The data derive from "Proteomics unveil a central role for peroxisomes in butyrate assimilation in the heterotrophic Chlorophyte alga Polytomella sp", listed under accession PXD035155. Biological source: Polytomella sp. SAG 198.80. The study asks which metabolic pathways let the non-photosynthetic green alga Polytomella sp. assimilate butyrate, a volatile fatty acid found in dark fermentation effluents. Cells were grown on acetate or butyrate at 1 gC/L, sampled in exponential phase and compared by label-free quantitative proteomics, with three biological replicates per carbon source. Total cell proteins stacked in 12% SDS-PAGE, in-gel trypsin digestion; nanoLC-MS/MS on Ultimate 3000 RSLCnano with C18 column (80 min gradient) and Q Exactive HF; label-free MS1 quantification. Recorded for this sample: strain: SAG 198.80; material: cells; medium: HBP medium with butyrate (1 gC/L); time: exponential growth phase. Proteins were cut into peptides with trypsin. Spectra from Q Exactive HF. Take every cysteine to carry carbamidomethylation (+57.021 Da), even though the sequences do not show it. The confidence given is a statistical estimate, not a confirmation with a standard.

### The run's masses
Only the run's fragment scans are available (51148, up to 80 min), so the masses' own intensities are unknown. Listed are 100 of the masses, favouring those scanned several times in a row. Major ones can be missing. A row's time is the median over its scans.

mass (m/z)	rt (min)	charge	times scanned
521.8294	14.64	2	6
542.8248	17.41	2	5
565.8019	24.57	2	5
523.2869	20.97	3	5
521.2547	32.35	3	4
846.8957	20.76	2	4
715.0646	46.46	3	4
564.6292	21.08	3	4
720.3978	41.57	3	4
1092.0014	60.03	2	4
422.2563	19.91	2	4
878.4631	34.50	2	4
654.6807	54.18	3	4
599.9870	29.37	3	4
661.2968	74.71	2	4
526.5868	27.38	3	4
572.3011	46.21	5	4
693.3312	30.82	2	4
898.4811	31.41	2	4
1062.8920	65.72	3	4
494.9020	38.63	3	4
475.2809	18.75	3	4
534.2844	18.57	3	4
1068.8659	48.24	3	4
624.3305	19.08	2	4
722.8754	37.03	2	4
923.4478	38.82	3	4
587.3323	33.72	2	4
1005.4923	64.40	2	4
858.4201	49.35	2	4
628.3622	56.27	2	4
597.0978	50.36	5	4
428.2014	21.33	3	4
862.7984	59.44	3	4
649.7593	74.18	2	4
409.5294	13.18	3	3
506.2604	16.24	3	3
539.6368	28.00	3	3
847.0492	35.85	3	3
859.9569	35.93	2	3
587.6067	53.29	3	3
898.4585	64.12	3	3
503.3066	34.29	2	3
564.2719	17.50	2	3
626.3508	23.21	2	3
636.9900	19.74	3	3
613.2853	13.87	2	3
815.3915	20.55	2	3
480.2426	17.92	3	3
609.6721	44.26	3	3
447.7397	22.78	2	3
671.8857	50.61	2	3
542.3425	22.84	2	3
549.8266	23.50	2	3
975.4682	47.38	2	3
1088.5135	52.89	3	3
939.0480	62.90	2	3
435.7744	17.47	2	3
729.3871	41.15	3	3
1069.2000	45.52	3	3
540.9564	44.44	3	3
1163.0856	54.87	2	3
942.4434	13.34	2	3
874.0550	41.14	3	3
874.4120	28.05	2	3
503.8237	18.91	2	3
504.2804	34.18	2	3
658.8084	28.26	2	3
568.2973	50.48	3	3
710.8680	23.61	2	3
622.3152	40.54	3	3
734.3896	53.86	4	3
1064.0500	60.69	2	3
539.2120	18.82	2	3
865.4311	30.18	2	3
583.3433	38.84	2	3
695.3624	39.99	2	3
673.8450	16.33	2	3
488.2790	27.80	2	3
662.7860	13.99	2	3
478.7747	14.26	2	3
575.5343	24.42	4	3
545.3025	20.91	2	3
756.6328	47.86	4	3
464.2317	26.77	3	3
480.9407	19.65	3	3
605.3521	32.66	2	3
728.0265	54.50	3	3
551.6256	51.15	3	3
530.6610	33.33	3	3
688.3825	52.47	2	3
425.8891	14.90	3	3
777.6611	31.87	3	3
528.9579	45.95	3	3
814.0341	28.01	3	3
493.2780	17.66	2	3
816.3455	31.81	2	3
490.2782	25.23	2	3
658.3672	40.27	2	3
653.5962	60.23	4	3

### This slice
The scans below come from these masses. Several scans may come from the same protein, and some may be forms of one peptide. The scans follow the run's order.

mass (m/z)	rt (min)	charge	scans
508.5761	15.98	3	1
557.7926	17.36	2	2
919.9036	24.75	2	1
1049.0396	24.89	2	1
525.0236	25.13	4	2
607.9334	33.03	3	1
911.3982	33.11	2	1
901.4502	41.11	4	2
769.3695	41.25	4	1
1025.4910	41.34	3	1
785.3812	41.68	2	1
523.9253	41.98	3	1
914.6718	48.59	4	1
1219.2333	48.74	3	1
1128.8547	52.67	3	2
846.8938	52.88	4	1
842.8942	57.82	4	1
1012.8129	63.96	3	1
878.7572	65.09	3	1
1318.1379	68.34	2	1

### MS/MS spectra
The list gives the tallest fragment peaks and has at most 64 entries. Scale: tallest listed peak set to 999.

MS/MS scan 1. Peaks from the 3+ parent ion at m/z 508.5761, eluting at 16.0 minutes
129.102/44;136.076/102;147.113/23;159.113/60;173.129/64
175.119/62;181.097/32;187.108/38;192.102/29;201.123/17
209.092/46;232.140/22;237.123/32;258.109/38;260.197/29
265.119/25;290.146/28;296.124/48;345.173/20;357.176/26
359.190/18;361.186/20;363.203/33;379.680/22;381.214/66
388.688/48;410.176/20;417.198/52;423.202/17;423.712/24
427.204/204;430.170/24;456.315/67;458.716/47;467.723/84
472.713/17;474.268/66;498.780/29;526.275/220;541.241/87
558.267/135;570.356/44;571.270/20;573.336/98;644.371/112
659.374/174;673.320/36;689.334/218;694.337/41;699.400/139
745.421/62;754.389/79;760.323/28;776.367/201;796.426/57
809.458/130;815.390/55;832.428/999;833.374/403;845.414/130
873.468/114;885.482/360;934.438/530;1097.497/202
Possible peptides:
1) EPSLYTGSYVHDR (very strong, 99%)
Peaks accounted for: 136.076 (immonium Y); 173.129 (internal-SL-CO); 175.119 (y1); 201.123 (internal-SL); 209.092 (b2-H2O); 237.123 (internal-YT-CO); 265.119 (internal-YT); 290.146 (y2); 296.124 (b3-H2O); 345.173 (y5++); 379.680 (y6-H2O++); 388.688 (y6++); 410.176 (y3-NH3); 417.198 (y7++); 427.204 (y3); 458.716 (y8-H2O++); 467.723 (y8++); 526.275 (y4); 673.320 (b6-H2O); 689.334 (y5); 776.367 (y6); 934.438 (y8)

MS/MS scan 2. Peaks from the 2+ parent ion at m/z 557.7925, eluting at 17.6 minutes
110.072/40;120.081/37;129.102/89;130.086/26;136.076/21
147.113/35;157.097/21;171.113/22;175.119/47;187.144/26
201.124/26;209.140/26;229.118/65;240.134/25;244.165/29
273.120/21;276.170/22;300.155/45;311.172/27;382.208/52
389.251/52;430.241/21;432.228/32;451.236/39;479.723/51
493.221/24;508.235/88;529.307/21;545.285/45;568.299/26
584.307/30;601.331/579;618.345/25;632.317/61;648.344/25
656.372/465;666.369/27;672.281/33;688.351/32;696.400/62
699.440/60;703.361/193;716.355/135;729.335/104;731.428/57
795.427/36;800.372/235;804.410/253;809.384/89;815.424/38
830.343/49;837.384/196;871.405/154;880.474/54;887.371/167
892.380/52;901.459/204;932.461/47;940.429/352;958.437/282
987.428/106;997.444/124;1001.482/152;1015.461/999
Possible peptides:
1) IDAVDPDTIR (very strong, 99%)
Peaks accounted for: 175.119 (y1); 201.124 (a2); 229.118 (b2); 300.155 (b3); 389.251 (y3); 584.307 (y5-NH3); 601.331 (y5); 716.355 (y6); 815.424 (y7); 1001.482 (y9)

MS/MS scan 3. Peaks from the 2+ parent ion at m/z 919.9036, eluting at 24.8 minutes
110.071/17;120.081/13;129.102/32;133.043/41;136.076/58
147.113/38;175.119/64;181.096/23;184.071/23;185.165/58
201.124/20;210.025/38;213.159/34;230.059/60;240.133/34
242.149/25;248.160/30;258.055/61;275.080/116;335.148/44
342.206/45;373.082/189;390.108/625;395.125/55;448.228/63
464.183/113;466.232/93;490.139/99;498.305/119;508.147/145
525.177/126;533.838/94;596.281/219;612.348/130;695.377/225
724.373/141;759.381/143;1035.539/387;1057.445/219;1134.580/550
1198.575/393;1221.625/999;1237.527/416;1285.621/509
Possible peptides:
1) CNDYSYYIM(+15.99)NHLTK at M+1 (very strong, 99%)
Peaks accounted for: 110.071 (immonium H); 129.102 (y1-H2O); 133.043 (a1); 136.076 (immonium Y); 147.113 (y1); 248.160 (y2); 258.055 (b2-NH3); 275.080 (b2); 373.082 (b3-NH3); 390.108 (b3); 498.305 (y4); 612.348 (y5); 759.381 (y6); 1035.539 (y8); 1221.625 (y10-CH4SO); 1285.621 (y10)

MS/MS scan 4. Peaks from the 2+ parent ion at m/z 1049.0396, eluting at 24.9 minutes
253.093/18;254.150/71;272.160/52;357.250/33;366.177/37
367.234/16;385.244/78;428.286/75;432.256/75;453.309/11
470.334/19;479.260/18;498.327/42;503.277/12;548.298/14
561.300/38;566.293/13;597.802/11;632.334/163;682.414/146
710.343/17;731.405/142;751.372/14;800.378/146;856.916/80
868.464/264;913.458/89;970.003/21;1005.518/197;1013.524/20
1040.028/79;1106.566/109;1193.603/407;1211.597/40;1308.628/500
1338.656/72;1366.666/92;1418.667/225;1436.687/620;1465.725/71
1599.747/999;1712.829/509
Possible peptides:
1) ASLLLYQDSTHHVAESIGR (very strong, 99%)
Peaks accounted for: 254.150 (b3-H2O); 272.160 (b3); 357.250 (a4); 367.234 (b4-H2O); 385.244 (b4); 432.256 (y4); 470.334 (a5); 498.327 (b5); 561.300 (y5); 632.334 (y6); 710.343 (y13-NH3++); 731.405 (y7); 800.378 (y14++); 856.916 (y15++); 868.464 (y8); 913.458 (y16++); 970.003 (y17++); 1005.518 (y9); 1013.524 (y18++); 1040.028 (precursor-H2O++); 1106.566 (y10); 1193.603 (y11); 1211.597 (b11-H2O); 1308.628 (y12); 1366.666 (b12); 1418.667 (y13-H2O); 1436.687 (y13); 1465.725 (b13); 1599.747 (y14); 1712.829 (y15)

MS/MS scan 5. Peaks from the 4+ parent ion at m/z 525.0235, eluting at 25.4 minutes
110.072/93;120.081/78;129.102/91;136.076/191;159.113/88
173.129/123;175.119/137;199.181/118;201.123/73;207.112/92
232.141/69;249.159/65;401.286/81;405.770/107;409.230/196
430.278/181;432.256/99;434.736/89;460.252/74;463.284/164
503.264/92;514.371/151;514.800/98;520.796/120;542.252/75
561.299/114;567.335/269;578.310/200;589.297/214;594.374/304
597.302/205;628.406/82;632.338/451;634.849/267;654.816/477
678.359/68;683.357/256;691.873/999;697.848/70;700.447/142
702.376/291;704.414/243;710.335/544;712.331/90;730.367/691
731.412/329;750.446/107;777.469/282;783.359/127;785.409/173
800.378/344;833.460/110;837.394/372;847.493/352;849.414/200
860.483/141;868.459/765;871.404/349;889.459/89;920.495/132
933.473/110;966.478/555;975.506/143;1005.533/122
The same neutral mass as scan 4, in a different charge state and at about the same time. Shared peaks include that scan's y4, y5, y6, y7, y8, y9 and y14++.
Possible peptides:
1) ASLLLYQDSTHHVAESIGR (very strong, 99%)
Peaks accounted for: 110.072 (immonium H); 136.076 (immonium Y); 175.119 (y1); 232.141 (y2); 432.256 (y4); 434.736 (y8++); 503.264 (y9++); 561.299 (y5); 597.302 (y11++); 632.338 (y6); 654.816 (y12++); 710.335 (y13-NH3++); 731.412 (y7); 800.378 (y14++); 868.459 (y8); 933.473 (b17++); 1005.533 (y9)

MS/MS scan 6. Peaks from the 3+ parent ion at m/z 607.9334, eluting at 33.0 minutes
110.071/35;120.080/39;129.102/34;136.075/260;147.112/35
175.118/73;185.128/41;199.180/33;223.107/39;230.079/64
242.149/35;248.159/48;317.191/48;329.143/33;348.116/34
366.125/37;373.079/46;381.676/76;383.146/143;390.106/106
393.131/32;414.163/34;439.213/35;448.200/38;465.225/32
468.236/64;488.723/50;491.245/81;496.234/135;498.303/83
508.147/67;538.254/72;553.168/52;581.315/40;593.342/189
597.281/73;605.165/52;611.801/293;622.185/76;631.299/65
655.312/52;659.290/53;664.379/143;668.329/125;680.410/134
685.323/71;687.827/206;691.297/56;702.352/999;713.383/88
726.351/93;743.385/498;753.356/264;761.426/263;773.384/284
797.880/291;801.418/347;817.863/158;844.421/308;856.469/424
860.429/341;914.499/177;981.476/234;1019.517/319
Possible peptides:
1) CNDYSYYIMNHLTK (very strong, 99%)
Peaks accounted for: 110.071 (immonium H); 129.102 (y1-H2O); 136.075 (immonium Y); 147.112 (y1); 248.159 (y2); 373.079 (b3-NH3); 383.146 (internal-MNH); 390.106 (b3); 414.163 (internal-YSY); 496.234 (internal-IMNH); 498.303 (y4); 553.168 (b4); 622.185 (b5-H2O); 726.351 (y6-NH3); 743.385 (y6); 856.469 (y7)

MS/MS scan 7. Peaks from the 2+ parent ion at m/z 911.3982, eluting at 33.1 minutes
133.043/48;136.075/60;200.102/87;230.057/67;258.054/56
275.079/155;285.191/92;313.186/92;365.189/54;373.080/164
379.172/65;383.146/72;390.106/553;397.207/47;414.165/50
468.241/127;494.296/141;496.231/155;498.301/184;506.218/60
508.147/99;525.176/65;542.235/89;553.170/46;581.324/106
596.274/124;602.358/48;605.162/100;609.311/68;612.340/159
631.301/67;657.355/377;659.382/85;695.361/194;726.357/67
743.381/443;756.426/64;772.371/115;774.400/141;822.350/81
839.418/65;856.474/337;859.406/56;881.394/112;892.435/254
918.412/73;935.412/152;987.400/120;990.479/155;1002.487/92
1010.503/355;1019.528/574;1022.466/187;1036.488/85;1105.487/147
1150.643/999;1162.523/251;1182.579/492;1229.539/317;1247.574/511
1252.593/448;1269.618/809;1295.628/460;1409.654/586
The same neutral mass as scan 6, in a different charge state and at about the same time. Recurring here: that scan's b3, b4, y4, y6 and y7.
Possible peptides:
1) CNDYSYYIMNHLTK (very strong, 99%)
Peaks accounted for: 133.043 (a1); 136.075 (immonium Y); 258.054 (b2-NH3); 275.079 (b2); 365.189 (internal-NHL); 373.080 (b3-NH3); 383.146 (internal-MNH); 390.106 (b3); 414.165 (internal-YSY); 496.231 (internal-IMNH); 498.301 (y4); 525.176 (a4); 553.170 (b4); 612.340 (y5); 726.357 (y6-NH3); 743.381 (y6); 856.474 (y7); 1002.487 (y8-NH3); 1019.528 (y8); 1182.579 (y9); 1252.593 (y10-NH3); 1269.618 (y10)
Another precursor seems to contribute: AGAIVNGDISEVNLASYK, 2+, precursor 910.97. Ions: 200.102 (b3); 313.186 (b4); 397.207 (y3); 468.241 (y4); 581.324 (y5); 1010.503 (y9)

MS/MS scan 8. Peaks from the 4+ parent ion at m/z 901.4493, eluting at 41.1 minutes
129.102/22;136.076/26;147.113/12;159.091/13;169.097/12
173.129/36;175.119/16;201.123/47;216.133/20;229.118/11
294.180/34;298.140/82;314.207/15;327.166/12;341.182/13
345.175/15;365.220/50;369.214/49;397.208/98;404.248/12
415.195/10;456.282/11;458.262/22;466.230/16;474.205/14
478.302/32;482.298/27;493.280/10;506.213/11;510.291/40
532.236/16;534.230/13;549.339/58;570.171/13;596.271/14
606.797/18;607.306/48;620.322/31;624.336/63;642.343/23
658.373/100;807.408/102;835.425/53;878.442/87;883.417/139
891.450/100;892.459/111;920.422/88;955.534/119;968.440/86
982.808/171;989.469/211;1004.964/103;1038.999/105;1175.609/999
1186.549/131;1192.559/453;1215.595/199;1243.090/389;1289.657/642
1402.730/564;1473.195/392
Possible peptides:
1) SLISKEPSLYTGSYVHDRYPDATECAIAIAFK (strong, 90%)
Peaks accounted for: 129.102 (y1-H2O); 136.076 (immonium Y); 147.113 (y1); 173.129 (a2); 201.123 (b2); 294.180 (y2); 314.207 (b3); 327.166 (internal-SKE-H2O); 345.175 (internal-SKE); 365.220 (y3); 369.214 (b7-H2O++); 458.262 (internal-ISKE); 478.302 (y4); 549.339 (y5); 658.373 (b6); 883.417 (y23+++); 955.534 (b9); 989.469 (y17++); 1038.999 (y18++); 1192.559 (y21++); 1243.090 (y22++); 1473.195 (y26++)

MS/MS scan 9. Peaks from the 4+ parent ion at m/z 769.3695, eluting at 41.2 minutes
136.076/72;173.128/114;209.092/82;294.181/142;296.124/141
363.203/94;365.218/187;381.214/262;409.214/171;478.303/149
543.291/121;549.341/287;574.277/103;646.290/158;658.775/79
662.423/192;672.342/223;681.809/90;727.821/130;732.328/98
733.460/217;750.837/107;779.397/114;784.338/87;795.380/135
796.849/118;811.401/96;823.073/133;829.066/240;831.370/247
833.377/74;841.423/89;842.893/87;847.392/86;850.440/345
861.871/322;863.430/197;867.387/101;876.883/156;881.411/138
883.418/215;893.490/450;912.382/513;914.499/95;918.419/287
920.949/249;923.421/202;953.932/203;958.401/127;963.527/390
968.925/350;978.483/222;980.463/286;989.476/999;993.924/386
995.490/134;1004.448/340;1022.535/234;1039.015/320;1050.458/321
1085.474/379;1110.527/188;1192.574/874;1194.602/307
Compared with scan 8, the neutral mass is about 528.32 Da lighter. Shared peaks include scan 8's y2, y3, y4, y5, y17++, y18++ and y21++.
Possible peptides:
1) EPSLYTGSYVHDRYPDATECAIAIAFK (very strong, 99%)
Peaks accounted for: 136.076 (immonium Y); 209.092 (b2-H2O); 294.181 (y2); 296.124 (b3-H2O); 365.218 (y3); 478.303 (y4); 549.341 (y5); 662.423 (y6); 733.460 (y7); 795.380 (y21+++); 829.066 (y22+++); 863.430 (y15++); 883.418 (b15++); 893.490 (y8); 920.949 (y16++); 980.463 (y17-H2O++); 989.476 (y17++); 1022.535 (y9); 1039.015 (y18++); 1192.574 (y21++)

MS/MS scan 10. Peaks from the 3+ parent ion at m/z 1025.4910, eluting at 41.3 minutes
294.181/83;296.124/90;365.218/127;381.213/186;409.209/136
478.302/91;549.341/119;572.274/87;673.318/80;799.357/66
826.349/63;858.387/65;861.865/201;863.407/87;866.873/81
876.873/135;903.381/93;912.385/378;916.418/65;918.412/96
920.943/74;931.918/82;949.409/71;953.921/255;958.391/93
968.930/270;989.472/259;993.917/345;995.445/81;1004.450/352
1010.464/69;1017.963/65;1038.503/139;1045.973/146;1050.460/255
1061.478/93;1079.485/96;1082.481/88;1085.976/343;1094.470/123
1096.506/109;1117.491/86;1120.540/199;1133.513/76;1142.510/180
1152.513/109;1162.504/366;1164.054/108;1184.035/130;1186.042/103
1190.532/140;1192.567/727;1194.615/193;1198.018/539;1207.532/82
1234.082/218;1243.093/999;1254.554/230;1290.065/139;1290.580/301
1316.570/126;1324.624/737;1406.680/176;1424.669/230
Same neutral mass as scan 9, at another charge and at about the same time. Recurring here: scan 9's y2, y3, y4, y5, y16++, y17++ and y21++.
Possible peptides:
1) EPSLYTGSYVHDRYPDATECAIAIAFK (very strong, 99%)
Peaks accounted for: 294.181 (y2); 296.124 (b3-H2O); 365.218 (y3); 409.209 (b4-H2O); 478.302 (y4); 549.341 (y5); 572.274 (b5-H2O); 673.318 (b6-H2O); 920.943 (y16++); 931.918 (b16-H2O++); 989.472 (y17++); 1017.963 (b18-H2O++); 1079.485 (b10-H2O); 1082.481 (b19-H2O++); 1120.540 (y19++); 1162.504 (b20-H2O++); 1164.054 (y20++); 1184.035 (y21-NH3++); 1192.567 (y21++); 1194.615 (y11); 1198.018 (b21-H2O++); 1234.082 (y22-H2O++); 1243.093 (y22++); 1254.554 (b22-H2O++); 1290.065 (b23-H2O++); 1290.580 (b23-NH3++); 1324.624 (y23++); 1406.680 (y13); 1424.669 (y25++)

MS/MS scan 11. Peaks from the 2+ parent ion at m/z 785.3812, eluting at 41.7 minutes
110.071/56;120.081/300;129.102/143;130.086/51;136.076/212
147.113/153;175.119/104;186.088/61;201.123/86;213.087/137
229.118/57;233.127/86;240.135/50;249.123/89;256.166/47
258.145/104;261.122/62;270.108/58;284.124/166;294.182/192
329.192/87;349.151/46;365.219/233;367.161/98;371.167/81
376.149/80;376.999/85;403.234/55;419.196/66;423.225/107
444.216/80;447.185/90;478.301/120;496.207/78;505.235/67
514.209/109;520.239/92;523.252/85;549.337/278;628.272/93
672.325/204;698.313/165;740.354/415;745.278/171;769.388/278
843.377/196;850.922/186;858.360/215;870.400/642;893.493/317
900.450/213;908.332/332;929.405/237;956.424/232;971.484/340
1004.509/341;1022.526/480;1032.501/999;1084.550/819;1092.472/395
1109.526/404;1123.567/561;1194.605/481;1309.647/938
Relative to scan 9, the neutral mass is about 1504.70 Da lighter. The peaks in common include scan 9's y2, y3, y4, y5, y8 and y9.
Possible peptides:
1) YPDATECAIAIAFK (very strong, 99%)
Peaks accounted for: 120.081 (immonium F); 129.102 (y1-H2O); 130.086 (y1-NH3); 136.076 (immonium Y); 147.113 (y1); 213.087 (internal-PD); 233.127 (a2); 256.166 (internal-AIA); 261.122 (b2); 284.124 (internal-PDA); 294.182 (y2); 365.219 (y3); 376.149 (b3); 403.234 (internal-AIAF); 447.185 (b4); 478.301 (y4); 514.209 (internal-PDATE); 549.337 (y5); 893.493 (y8); 908.332 (b8); 1004.509 (y9-H2O); 1022.526 (y9); 1092.472 (b10); 1123.567 (y10); 1194.605 (y11); 1309.647 (y12)

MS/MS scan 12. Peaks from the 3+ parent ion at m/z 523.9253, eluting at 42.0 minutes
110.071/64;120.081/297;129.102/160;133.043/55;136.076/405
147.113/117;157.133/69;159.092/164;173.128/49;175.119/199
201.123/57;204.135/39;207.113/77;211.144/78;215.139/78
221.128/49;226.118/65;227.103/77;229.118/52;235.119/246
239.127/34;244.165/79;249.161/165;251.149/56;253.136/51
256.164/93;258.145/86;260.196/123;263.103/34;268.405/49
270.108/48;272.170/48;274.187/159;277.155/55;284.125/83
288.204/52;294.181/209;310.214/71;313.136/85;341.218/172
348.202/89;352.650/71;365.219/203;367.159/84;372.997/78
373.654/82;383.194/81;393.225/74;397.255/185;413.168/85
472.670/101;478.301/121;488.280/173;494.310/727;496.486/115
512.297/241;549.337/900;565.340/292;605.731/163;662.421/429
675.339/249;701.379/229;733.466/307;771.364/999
Same neutral mass as scan 11, at another charge and at about the same time. The peaks in common include scan 11's y1, y2, y3, y4 and y5.
Possible peptides:
1) YPDATECAIAIAFK (very strong, 99%)
Peaks accounted for: 120.081 (immonium F); 129.102 (y1-H2O); 133.043 (immonium C(cam)); 136.076 (immonium Y); 147.113 (y1); 256.164 (internal-AIA); 277.155 (y2-NH3); 284.125 (internal-PDA); 294.181 (y2); 365.219 (y3); 478.301 (y4); 549.337 (y5); 662.421 (y6); 733.466 (y7)

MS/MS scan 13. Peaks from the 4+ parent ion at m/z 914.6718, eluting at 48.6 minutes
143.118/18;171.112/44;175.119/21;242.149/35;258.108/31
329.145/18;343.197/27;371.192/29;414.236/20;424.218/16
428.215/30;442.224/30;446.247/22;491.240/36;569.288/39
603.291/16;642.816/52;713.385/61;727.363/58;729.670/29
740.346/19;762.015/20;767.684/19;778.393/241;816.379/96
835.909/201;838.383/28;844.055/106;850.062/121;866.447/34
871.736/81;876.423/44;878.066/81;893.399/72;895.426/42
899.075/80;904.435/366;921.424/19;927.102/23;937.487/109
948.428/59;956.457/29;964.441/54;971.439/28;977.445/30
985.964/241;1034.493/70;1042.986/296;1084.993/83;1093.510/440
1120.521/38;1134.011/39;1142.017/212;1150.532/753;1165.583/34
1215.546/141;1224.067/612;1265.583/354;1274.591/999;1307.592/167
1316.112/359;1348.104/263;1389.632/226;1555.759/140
Possible peptides:
1) VAAEGLADSFM(+15.99)TFNTNYHDTGLFGVYGVTDRDR (very strong, 99%)
Peaks accounted for: 143.118 (a2); 171.112 (b2); 175.119 (y1); 242.149 (b3); 258.108 (internal-AEG); 329.145 (internal-AAEG); 343.197 (a4); 371.192 (b4); 428.215 (b5); 446.247 (y3); 491.240 (y8++); 569.288 (y10++); 603.291 (y16+++); 642.816 (y11++); 727.363 (b8); 778.393 (y14++); 816.379 (y21+++); 835.909 (y15++); 850.062 (y22+++); 895.426 (y16-H2O++); 899.075 (y23+++); 904.435 (y16++); 964.441 (y8-NH3); 977.445 (y17-NH3++); 985.964 (y17++); 1042.986 (y18++); 1084.993 (y19-NH3++); 1093.510 (y19++); 1120.521 (y10-NH3); 1142.017 (y20-NH3++); 1150.532 (y20++); 1215.546 (y21-NH3++); 1224.067 (y21++); 1265.583 (y22-H2O++); 1274.591 (y22++); 1316.112 (y23-CH4SO++); 1348.104 (y23++)

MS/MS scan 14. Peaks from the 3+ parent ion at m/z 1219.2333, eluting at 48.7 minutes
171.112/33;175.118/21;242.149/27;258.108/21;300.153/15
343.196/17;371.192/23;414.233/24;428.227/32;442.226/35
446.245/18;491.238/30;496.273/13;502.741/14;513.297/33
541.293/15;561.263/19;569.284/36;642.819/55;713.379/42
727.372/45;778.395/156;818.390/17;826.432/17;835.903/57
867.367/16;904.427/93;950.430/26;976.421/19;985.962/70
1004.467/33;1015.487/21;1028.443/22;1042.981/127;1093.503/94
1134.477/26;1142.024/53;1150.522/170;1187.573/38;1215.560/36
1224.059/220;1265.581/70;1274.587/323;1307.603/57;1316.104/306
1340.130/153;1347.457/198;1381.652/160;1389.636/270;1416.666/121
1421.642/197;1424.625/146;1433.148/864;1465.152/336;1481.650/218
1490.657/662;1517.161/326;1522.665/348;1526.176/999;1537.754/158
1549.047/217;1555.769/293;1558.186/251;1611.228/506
The same neutral mass as scan 13, at another charge and at about the same time. Shared peaks include that scan's y15++, y16++, y17++, y18++, y19++, y20++, y21++ and y22++.
Possible peptides:
1) VAAEGLADSFM(+15.99)TFNTNYHDTGLFGVYGVTDRDR (very strong, 99%)
Peaks accounted for: 171.112 (b2); 175.118 (y1); 242.149 (b3); 258.108 (internal-AEG); 300.153 (internal-EGL); 343.196 (a4); 371.192 (b4); 428.227 (y3-H2O); 446.245 (y3); 491.238 (y8++); 513.297 (a6); 541.293 (b6); 561.263 (y4); 569.284 (y10++); 642.819 (y11++); 727.372 (b8); 778.395 (y14++); 818.390 (y7); 835.903 (y15++); 904.427 (y16++); 985.962 (y17++); 1042.981 (y18++); 1093.503 (y19++); 1142.024 (y20-NH3++); 1150.522 (y20++); 1215.560 (y21-NH3++); 1224.059 (y21++); 1265.581 (y22-H2O++); 1274.587 (y22++); 1389.636 (y24-CH4SO++); 1421.642 (y24++); 1433.148 (y25-CH4SO++); 1465.152 (y25++); 1522.665 (y26++); 1537.754 (y14-H2O); 1555.769 (y14); 1558.186 (y27++)

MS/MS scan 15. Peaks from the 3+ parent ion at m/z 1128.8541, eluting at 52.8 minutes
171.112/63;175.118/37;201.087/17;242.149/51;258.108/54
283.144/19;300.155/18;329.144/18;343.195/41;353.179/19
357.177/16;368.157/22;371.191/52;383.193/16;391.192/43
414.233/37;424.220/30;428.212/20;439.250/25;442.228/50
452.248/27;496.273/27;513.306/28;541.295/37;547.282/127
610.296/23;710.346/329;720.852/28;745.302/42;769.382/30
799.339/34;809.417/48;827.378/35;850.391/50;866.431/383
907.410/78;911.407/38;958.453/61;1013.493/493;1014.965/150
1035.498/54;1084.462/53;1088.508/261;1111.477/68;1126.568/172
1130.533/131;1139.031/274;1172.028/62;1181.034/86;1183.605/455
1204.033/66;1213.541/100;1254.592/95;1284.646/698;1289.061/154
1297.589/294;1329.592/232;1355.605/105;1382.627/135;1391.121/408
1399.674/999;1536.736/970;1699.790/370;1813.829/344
Compared with scan 13, the neutral mass is about 271.12 Da lighter. Shared peaks include scan 13's b2, b3, b4, b5 and y1. Shifted by that mass, divided by the ion's charge: scan 13's y17++ to 850.391 (y15++ here), y18++ to 907.410 (y16++ here), y20++ to 1014.965 (y18++ here), y21++ to 1088.508 (y19++ here), y22++ to 1139.031 (y20++ here).
Possible peptides:
1) VAAEGLADSFM(+15.99)TFNTNYHDTGLFGVYGVTDR (very strong, 99%)
Peaks accounted for: 171.112 (b2); 175.118 (y1); 201.087 (internal-AE); 242.149 (b3); 258.108 (internal-AEG); 300.155 (internal-EGL); 329.144 (internal-AAEG); 343.195 (a4); 353.179 (b4-H2O); 357.177 (internal-GLAD); 371.191 (b4); 391.192 (y3); 428.212 (b5); 541.295 (b6); 547.282 (y5); 710.346 (y6); 809.417 (y7); 850.391 (y15++); 866.431 (y8); 907.410 (y16++); 1013.493 (y9); 1014.965 (y18++); 1088.508 (y19++); 1126.568 (y10); 1130.533 (y20-NH3++); 1139.031 (y20++); 1183.605 (y11); 1204.033 (y21-NH3++); 1284.646 (y12); 1297.589 (y23-CH4SO++); 1329.592 (y23++); 1382.627 (y13-NH3); 1399.674 (y13); 1536.736 (y14); 1699.790 (y15); 1813.829 (y16)

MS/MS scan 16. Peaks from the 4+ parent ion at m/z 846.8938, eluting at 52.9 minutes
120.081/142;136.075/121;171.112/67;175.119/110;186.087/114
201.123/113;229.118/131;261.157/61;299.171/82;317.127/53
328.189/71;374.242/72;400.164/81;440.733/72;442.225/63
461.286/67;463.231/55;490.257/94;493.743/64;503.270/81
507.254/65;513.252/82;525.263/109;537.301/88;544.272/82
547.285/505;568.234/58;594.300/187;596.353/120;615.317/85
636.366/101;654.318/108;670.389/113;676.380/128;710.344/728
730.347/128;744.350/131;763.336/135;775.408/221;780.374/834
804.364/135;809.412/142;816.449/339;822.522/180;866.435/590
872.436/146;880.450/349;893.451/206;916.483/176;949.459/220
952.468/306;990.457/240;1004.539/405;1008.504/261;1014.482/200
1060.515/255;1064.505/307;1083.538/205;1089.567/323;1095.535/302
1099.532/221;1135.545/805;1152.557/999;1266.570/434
Same neutral mass as scan 15, in a different charge state and at about the same time. Shared peaks include scan 15's b2, y1, y5, y6, y7 and y8.
Possible peptides:
1) VAAEGLADSFM(+15.99)TFNTNYHDTGLFGVYGVTDR (strong, 90%)
Peaks accounted for: 120.081 (immonium F); 136.075 (immonium Y); 171.112 (b2); 175.119 (y1); 490.257 (y4); 507.254 (y9++); 547.285 (y5); 710.344 (y6); 804.364 (y29++++); 809.412 (y7); 866.435 (y8)

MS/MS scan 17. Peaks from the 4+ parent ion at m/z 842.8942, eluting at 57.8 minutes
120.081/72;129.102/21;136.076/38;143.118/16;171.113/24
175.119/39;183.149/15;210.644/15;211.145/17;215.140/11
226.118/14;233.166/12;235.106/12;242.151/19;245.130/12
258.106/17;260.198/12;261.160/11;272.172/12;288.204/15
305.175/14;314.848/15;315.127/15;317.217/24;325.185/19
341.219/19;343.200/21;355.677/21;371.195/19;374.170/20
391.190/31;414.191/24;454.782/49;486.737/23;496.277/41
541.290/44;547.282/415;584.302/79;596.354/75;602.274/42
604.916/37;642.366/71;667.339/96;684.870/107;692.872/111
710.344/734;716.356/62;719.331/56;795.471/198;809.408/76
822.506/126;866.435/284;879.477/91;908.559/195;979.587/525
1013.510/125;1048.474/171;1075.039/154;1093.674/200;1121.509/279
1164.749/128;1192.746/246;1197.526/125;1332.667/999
Compared with scan 15, the neutral mass is about 15.99 Da lighter. The peaks in common include scan 15's b6, y1, y3, y5, y6, y7, y8 and y9.
Possible peptides:
1) VAAEGLADSFMTFNTNYHDTGLFGVYGVTDR (strong, 90%)
Peaks accounted for: 120.081 (immonium F); 136.076 (immonium Y); 143.118 (a2); 171.113 (b2); 175.119 (y1); 242.151 (b3); 258.106 (internal-AEG); 343.200 (a4); 355.677 (y6++); 371.195 (b4); 374.170 (y3-NH3); 391.190 (y3); 541.290 (b6); 547.282 (y5); 710.344 (y6); 809.408 (y7); 866.435 (y8); 1013.510 (y9)

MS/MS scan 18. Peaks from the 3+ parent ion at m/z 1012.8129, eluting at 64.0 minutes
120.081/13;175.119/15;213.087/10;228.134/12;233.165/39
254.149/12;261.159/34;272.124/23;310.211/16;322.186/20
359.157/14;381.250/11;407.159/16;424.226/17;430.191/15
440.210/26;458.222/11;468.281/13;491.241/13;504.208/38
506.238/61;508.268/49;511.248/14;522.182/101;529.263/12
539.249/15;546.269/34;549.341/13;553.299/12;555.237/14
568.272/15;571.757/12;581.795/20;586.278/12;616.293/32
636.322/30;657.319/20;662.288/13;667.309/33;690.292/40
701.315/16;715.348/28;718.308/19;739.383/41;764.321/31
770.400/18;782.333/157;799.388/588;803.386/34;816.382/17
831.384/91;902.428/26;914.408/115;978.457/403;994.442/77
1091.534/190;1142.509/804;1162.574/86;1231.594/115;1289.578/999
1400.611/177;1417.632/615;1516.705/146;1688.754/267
Possible peptides:
1) FIYDQDPVIASVGDVQFMPDYQWFR (very strong, 99%)
Peaks accounted for: 120.081 (immonium F); 175.119 (y1); 213.087 (internal-DP); 228.134 (internal-VQ); 233.165 (a2); 261.159 (b2); 272.124 (internal-VGD); 310.211 (internal-PVI); 322.186 (y2); 359.157 (internal-SVGD); 381.250 (internal-PVIA); 407.159 (internal-YDQ); 424.226 (b3); 440.210 (internal-QDPV); 468.281 (internal-PVIAS); 491.241 (y3-NH3); 504.208 (internal-PDYQ); 506.238 (y7++); 508.268 (y3); 522.182 (internal-YDQD); 539.249 (b4); 571.757 (y8++); 636.322 (y4); 667.309 (b5); 690.292 (internal-PDYQW); 764.321 (b6-H2O); 782.333 (b6); 799.388 (y5); 914.408 (y6); 978.457 (b8); 994.442 (y7-NH3); 1091.534 (b9); 1142.509 (y8); 1162.574 (b10); 1231.594 (b11-H2O); 1289.578 (y9); 1400.611 (y10-NH3); 1417.632 (y10); 1516.705 (y11); 1688.754 (y13)

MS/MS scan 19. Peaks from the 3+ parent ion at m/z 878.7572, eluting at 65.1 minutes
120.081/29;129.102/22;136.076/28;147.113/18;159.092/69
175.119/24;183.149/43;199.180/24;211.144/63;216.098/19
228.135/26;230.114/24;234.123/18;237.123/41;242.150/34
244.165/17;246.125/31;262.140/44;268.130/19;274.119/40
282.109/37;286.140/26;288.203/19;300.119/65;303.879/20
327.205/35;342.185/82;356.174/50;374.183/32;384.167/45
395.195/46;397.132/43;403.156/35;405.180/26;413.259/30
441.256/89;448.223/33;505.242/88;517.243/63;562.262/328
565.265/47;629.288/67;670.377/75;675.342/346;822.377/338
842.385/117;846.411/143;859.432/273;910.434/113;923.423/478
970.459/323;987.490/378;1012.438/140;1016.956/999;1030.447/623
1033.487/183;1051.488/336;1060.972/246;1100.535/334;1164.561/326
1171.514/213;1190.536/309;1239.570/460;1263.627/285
Possible peptides:
1) GASWTDPDSIPLMVLQTM(+15.99)LGGWDK (very strong, 99%)
Peaks accounted for: 129.102 (y1-H2O); 147.113 (y1); 159.092 (immonium W); 183.149 (internal-IP-CO); 211.144 (internal-IP); 216.098 (b3); 228.135 (internal-LGG); 230.114 (internal-QT); 242.150 (internal-LQ); 246.125 (internal-SW-CO); 262.140 (y2); 274.119 (internal-SW); 282.109 (internal-PDS-H2O); 300.119 (internal-PDS); 342.185 (internal-PLM); 384.167 (b4-H2O); 441.256 (internal-PLMV); 448.223 (y3); 505.242 (y4); 517.243 (y9-H2O++); 562.262 (y5); 675.342 (y6); 822.377 (y7); 859.432 (y8-CH4SO); 923.423 (y8); 987.490 (y9-CH4SO); 1012.438 (b10-H2O); 1030.447 (b10); 1033.487 (y9-H2O); 1051.488 (y9); 1164.561 (y10); 1263.627 (y11)

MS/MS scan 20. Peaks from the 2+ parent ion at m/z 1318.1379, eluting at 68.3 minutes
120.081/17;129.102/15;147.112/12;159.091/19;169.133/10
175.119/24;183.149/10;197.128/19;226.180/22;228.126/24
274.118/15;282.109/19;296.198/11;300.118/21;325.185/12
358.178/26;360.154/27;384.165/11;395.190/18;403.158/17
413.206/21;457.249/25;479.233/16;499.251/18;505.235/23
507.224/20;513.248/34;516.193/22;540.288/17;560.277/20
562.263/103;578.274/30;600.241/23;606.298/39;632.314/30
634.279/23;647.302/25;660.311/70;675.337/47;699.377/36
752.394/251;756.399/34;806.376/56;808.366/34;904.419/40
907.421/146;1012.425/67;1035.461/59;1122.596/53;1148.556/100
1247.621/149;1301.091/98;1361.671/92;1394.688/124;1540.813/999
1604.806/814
Possible peptides:
1) GASWTDPDSIPLM(+15.99)VLQTMLGGWDK at M+1 (strong, 90%)
Peaks accounted for: 129.102 (y1-H2O); 147.112 (y1); 159.091 (immonium W); 300.118 (internal-PDS); 358.178 (internal-PLM(+15.99)); 384.165 (b4-H2O); 403.158 (internal-WTD); 505.235 (y4); 562.263 (y5); 600.241 (b6-H2O); 675.337 (y6); 806.376 (y7); 907.421 (y8); 1012.425 (b10-H2O); 1035.461 (y9); 1148.556 (y10); 1247.621 (y11); 1394.688 (y12); 1604.806 (y14)

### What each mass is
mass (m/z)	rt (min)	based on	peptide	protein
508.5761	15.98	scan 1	EPSLYTGSYVHDR	mitochondrial processing peptidase (A0A7S0V6E6)
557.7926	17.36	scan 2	IDAVDPDTIR	mitochondrial processing peptidase (A0A7S0V6E6)
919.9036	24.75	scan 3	CNDYSYYIM(+15.99)NHLTK at M+1	mitochondrial processing peptidase (A0A7S0V6E6)
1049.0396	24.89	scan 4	ASLLLYQDSTHHVAESIGR	mitochondrial processing peptidase (A0A7S0V6E6)
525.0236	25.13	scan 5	ASLLLYQDSTHHVAESIGR	mitochondrial processing peptidase (A0A7S0V6E6)
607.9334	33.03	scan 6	CNDYSYYIMNHLTK	mitochondrial processing peptidase (A0A7S0V6E6)
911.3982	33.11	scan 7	CNDYSYYIMNHLTK	mitochondrial processing peptidase (A0A7S0V6E6)
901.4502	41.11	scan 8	SLISKEPSLYTGSYVHDRYPDATECAIAIAFK	mitochondrial processing peptidase (A0A7S0V6E6)
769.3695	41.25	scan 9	EPSLYTGSYVHDRYPDATECAIAIAFK	mitochondrial processing peptidase (A0A7S0V6E6)
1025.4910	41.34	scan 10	EPSLYTGSYVHDRYPDATECAIAIAFK	mitochondrial processing peptidase (A0A7S0V6E6)
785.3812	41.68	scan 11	YPDATECAIAIAFK	mitochondrial processing peptidase (A0A7S0V6E6)
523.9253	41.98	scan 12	YPDATECAIAIAFK	mitochondrial processing peptidase (A0A7S0V6E6)
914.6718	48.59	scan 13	VAAEGLADSFM(+15.99)TFNTNYHDTGLFGVYGVTDRDR	mitochondrial processing peptidase (A0A7S0V6E6)
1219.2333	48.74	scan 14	VAAEGLADSFM(+15.99)TFNTNYHDTGLFGVYGVTDRDR	mitochondrial processing peptidase (A0A7S0V6E6)
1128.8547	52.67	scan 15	VAAEGLADSFM(+15.99)TFNTNYHDTGLFGVYGVTDR	mitochondrial processing peptidase (A0A7S0V6E6)
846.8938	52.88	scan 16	VAAEGLADSFM(+15.99)TFNTNYHDTGLFGVYGVTDR	mitochondrial processing peptidase (A0A7S0V6E6)
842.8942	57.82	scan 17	VAAEGLADSFMTFNTNYHDTGLFGVYGVTDR	mitochondrial processing peptidase (A0A7S0V6E6)
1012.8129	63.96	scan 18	FIYDQDPVIASVGDVQFMPDYQWFR	mitochondrial processing peptidase (A0A7S0V6E6)
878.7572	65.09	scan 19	GASWTDPDSIPLMVLQTM(+15.99)LGGWDK	mitochondrial processing peptidase (A0A7S0V6E6)
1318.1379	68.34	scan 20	GASWTDPDSIPLM(+15.99)VLQTMLGGWDK at M+1	mitochondrial processing peptidase (A0A7S0V6E6)

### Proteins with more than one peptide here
- Scans 1, 2, 3, 4, 5, 6, 7, 8, 9, 10, 11, 12, 13, 14, 15, 16, 17, 18, 19 and 20: 11 peptides of mitochondrial processing peptidase (PPAR00522_LOCUS13793, A0A7S0V6E6, Polytomella parva). These scans cover residues 275-330, 346-392, 411-429, 447-456 and 462-486 of its 494 residues.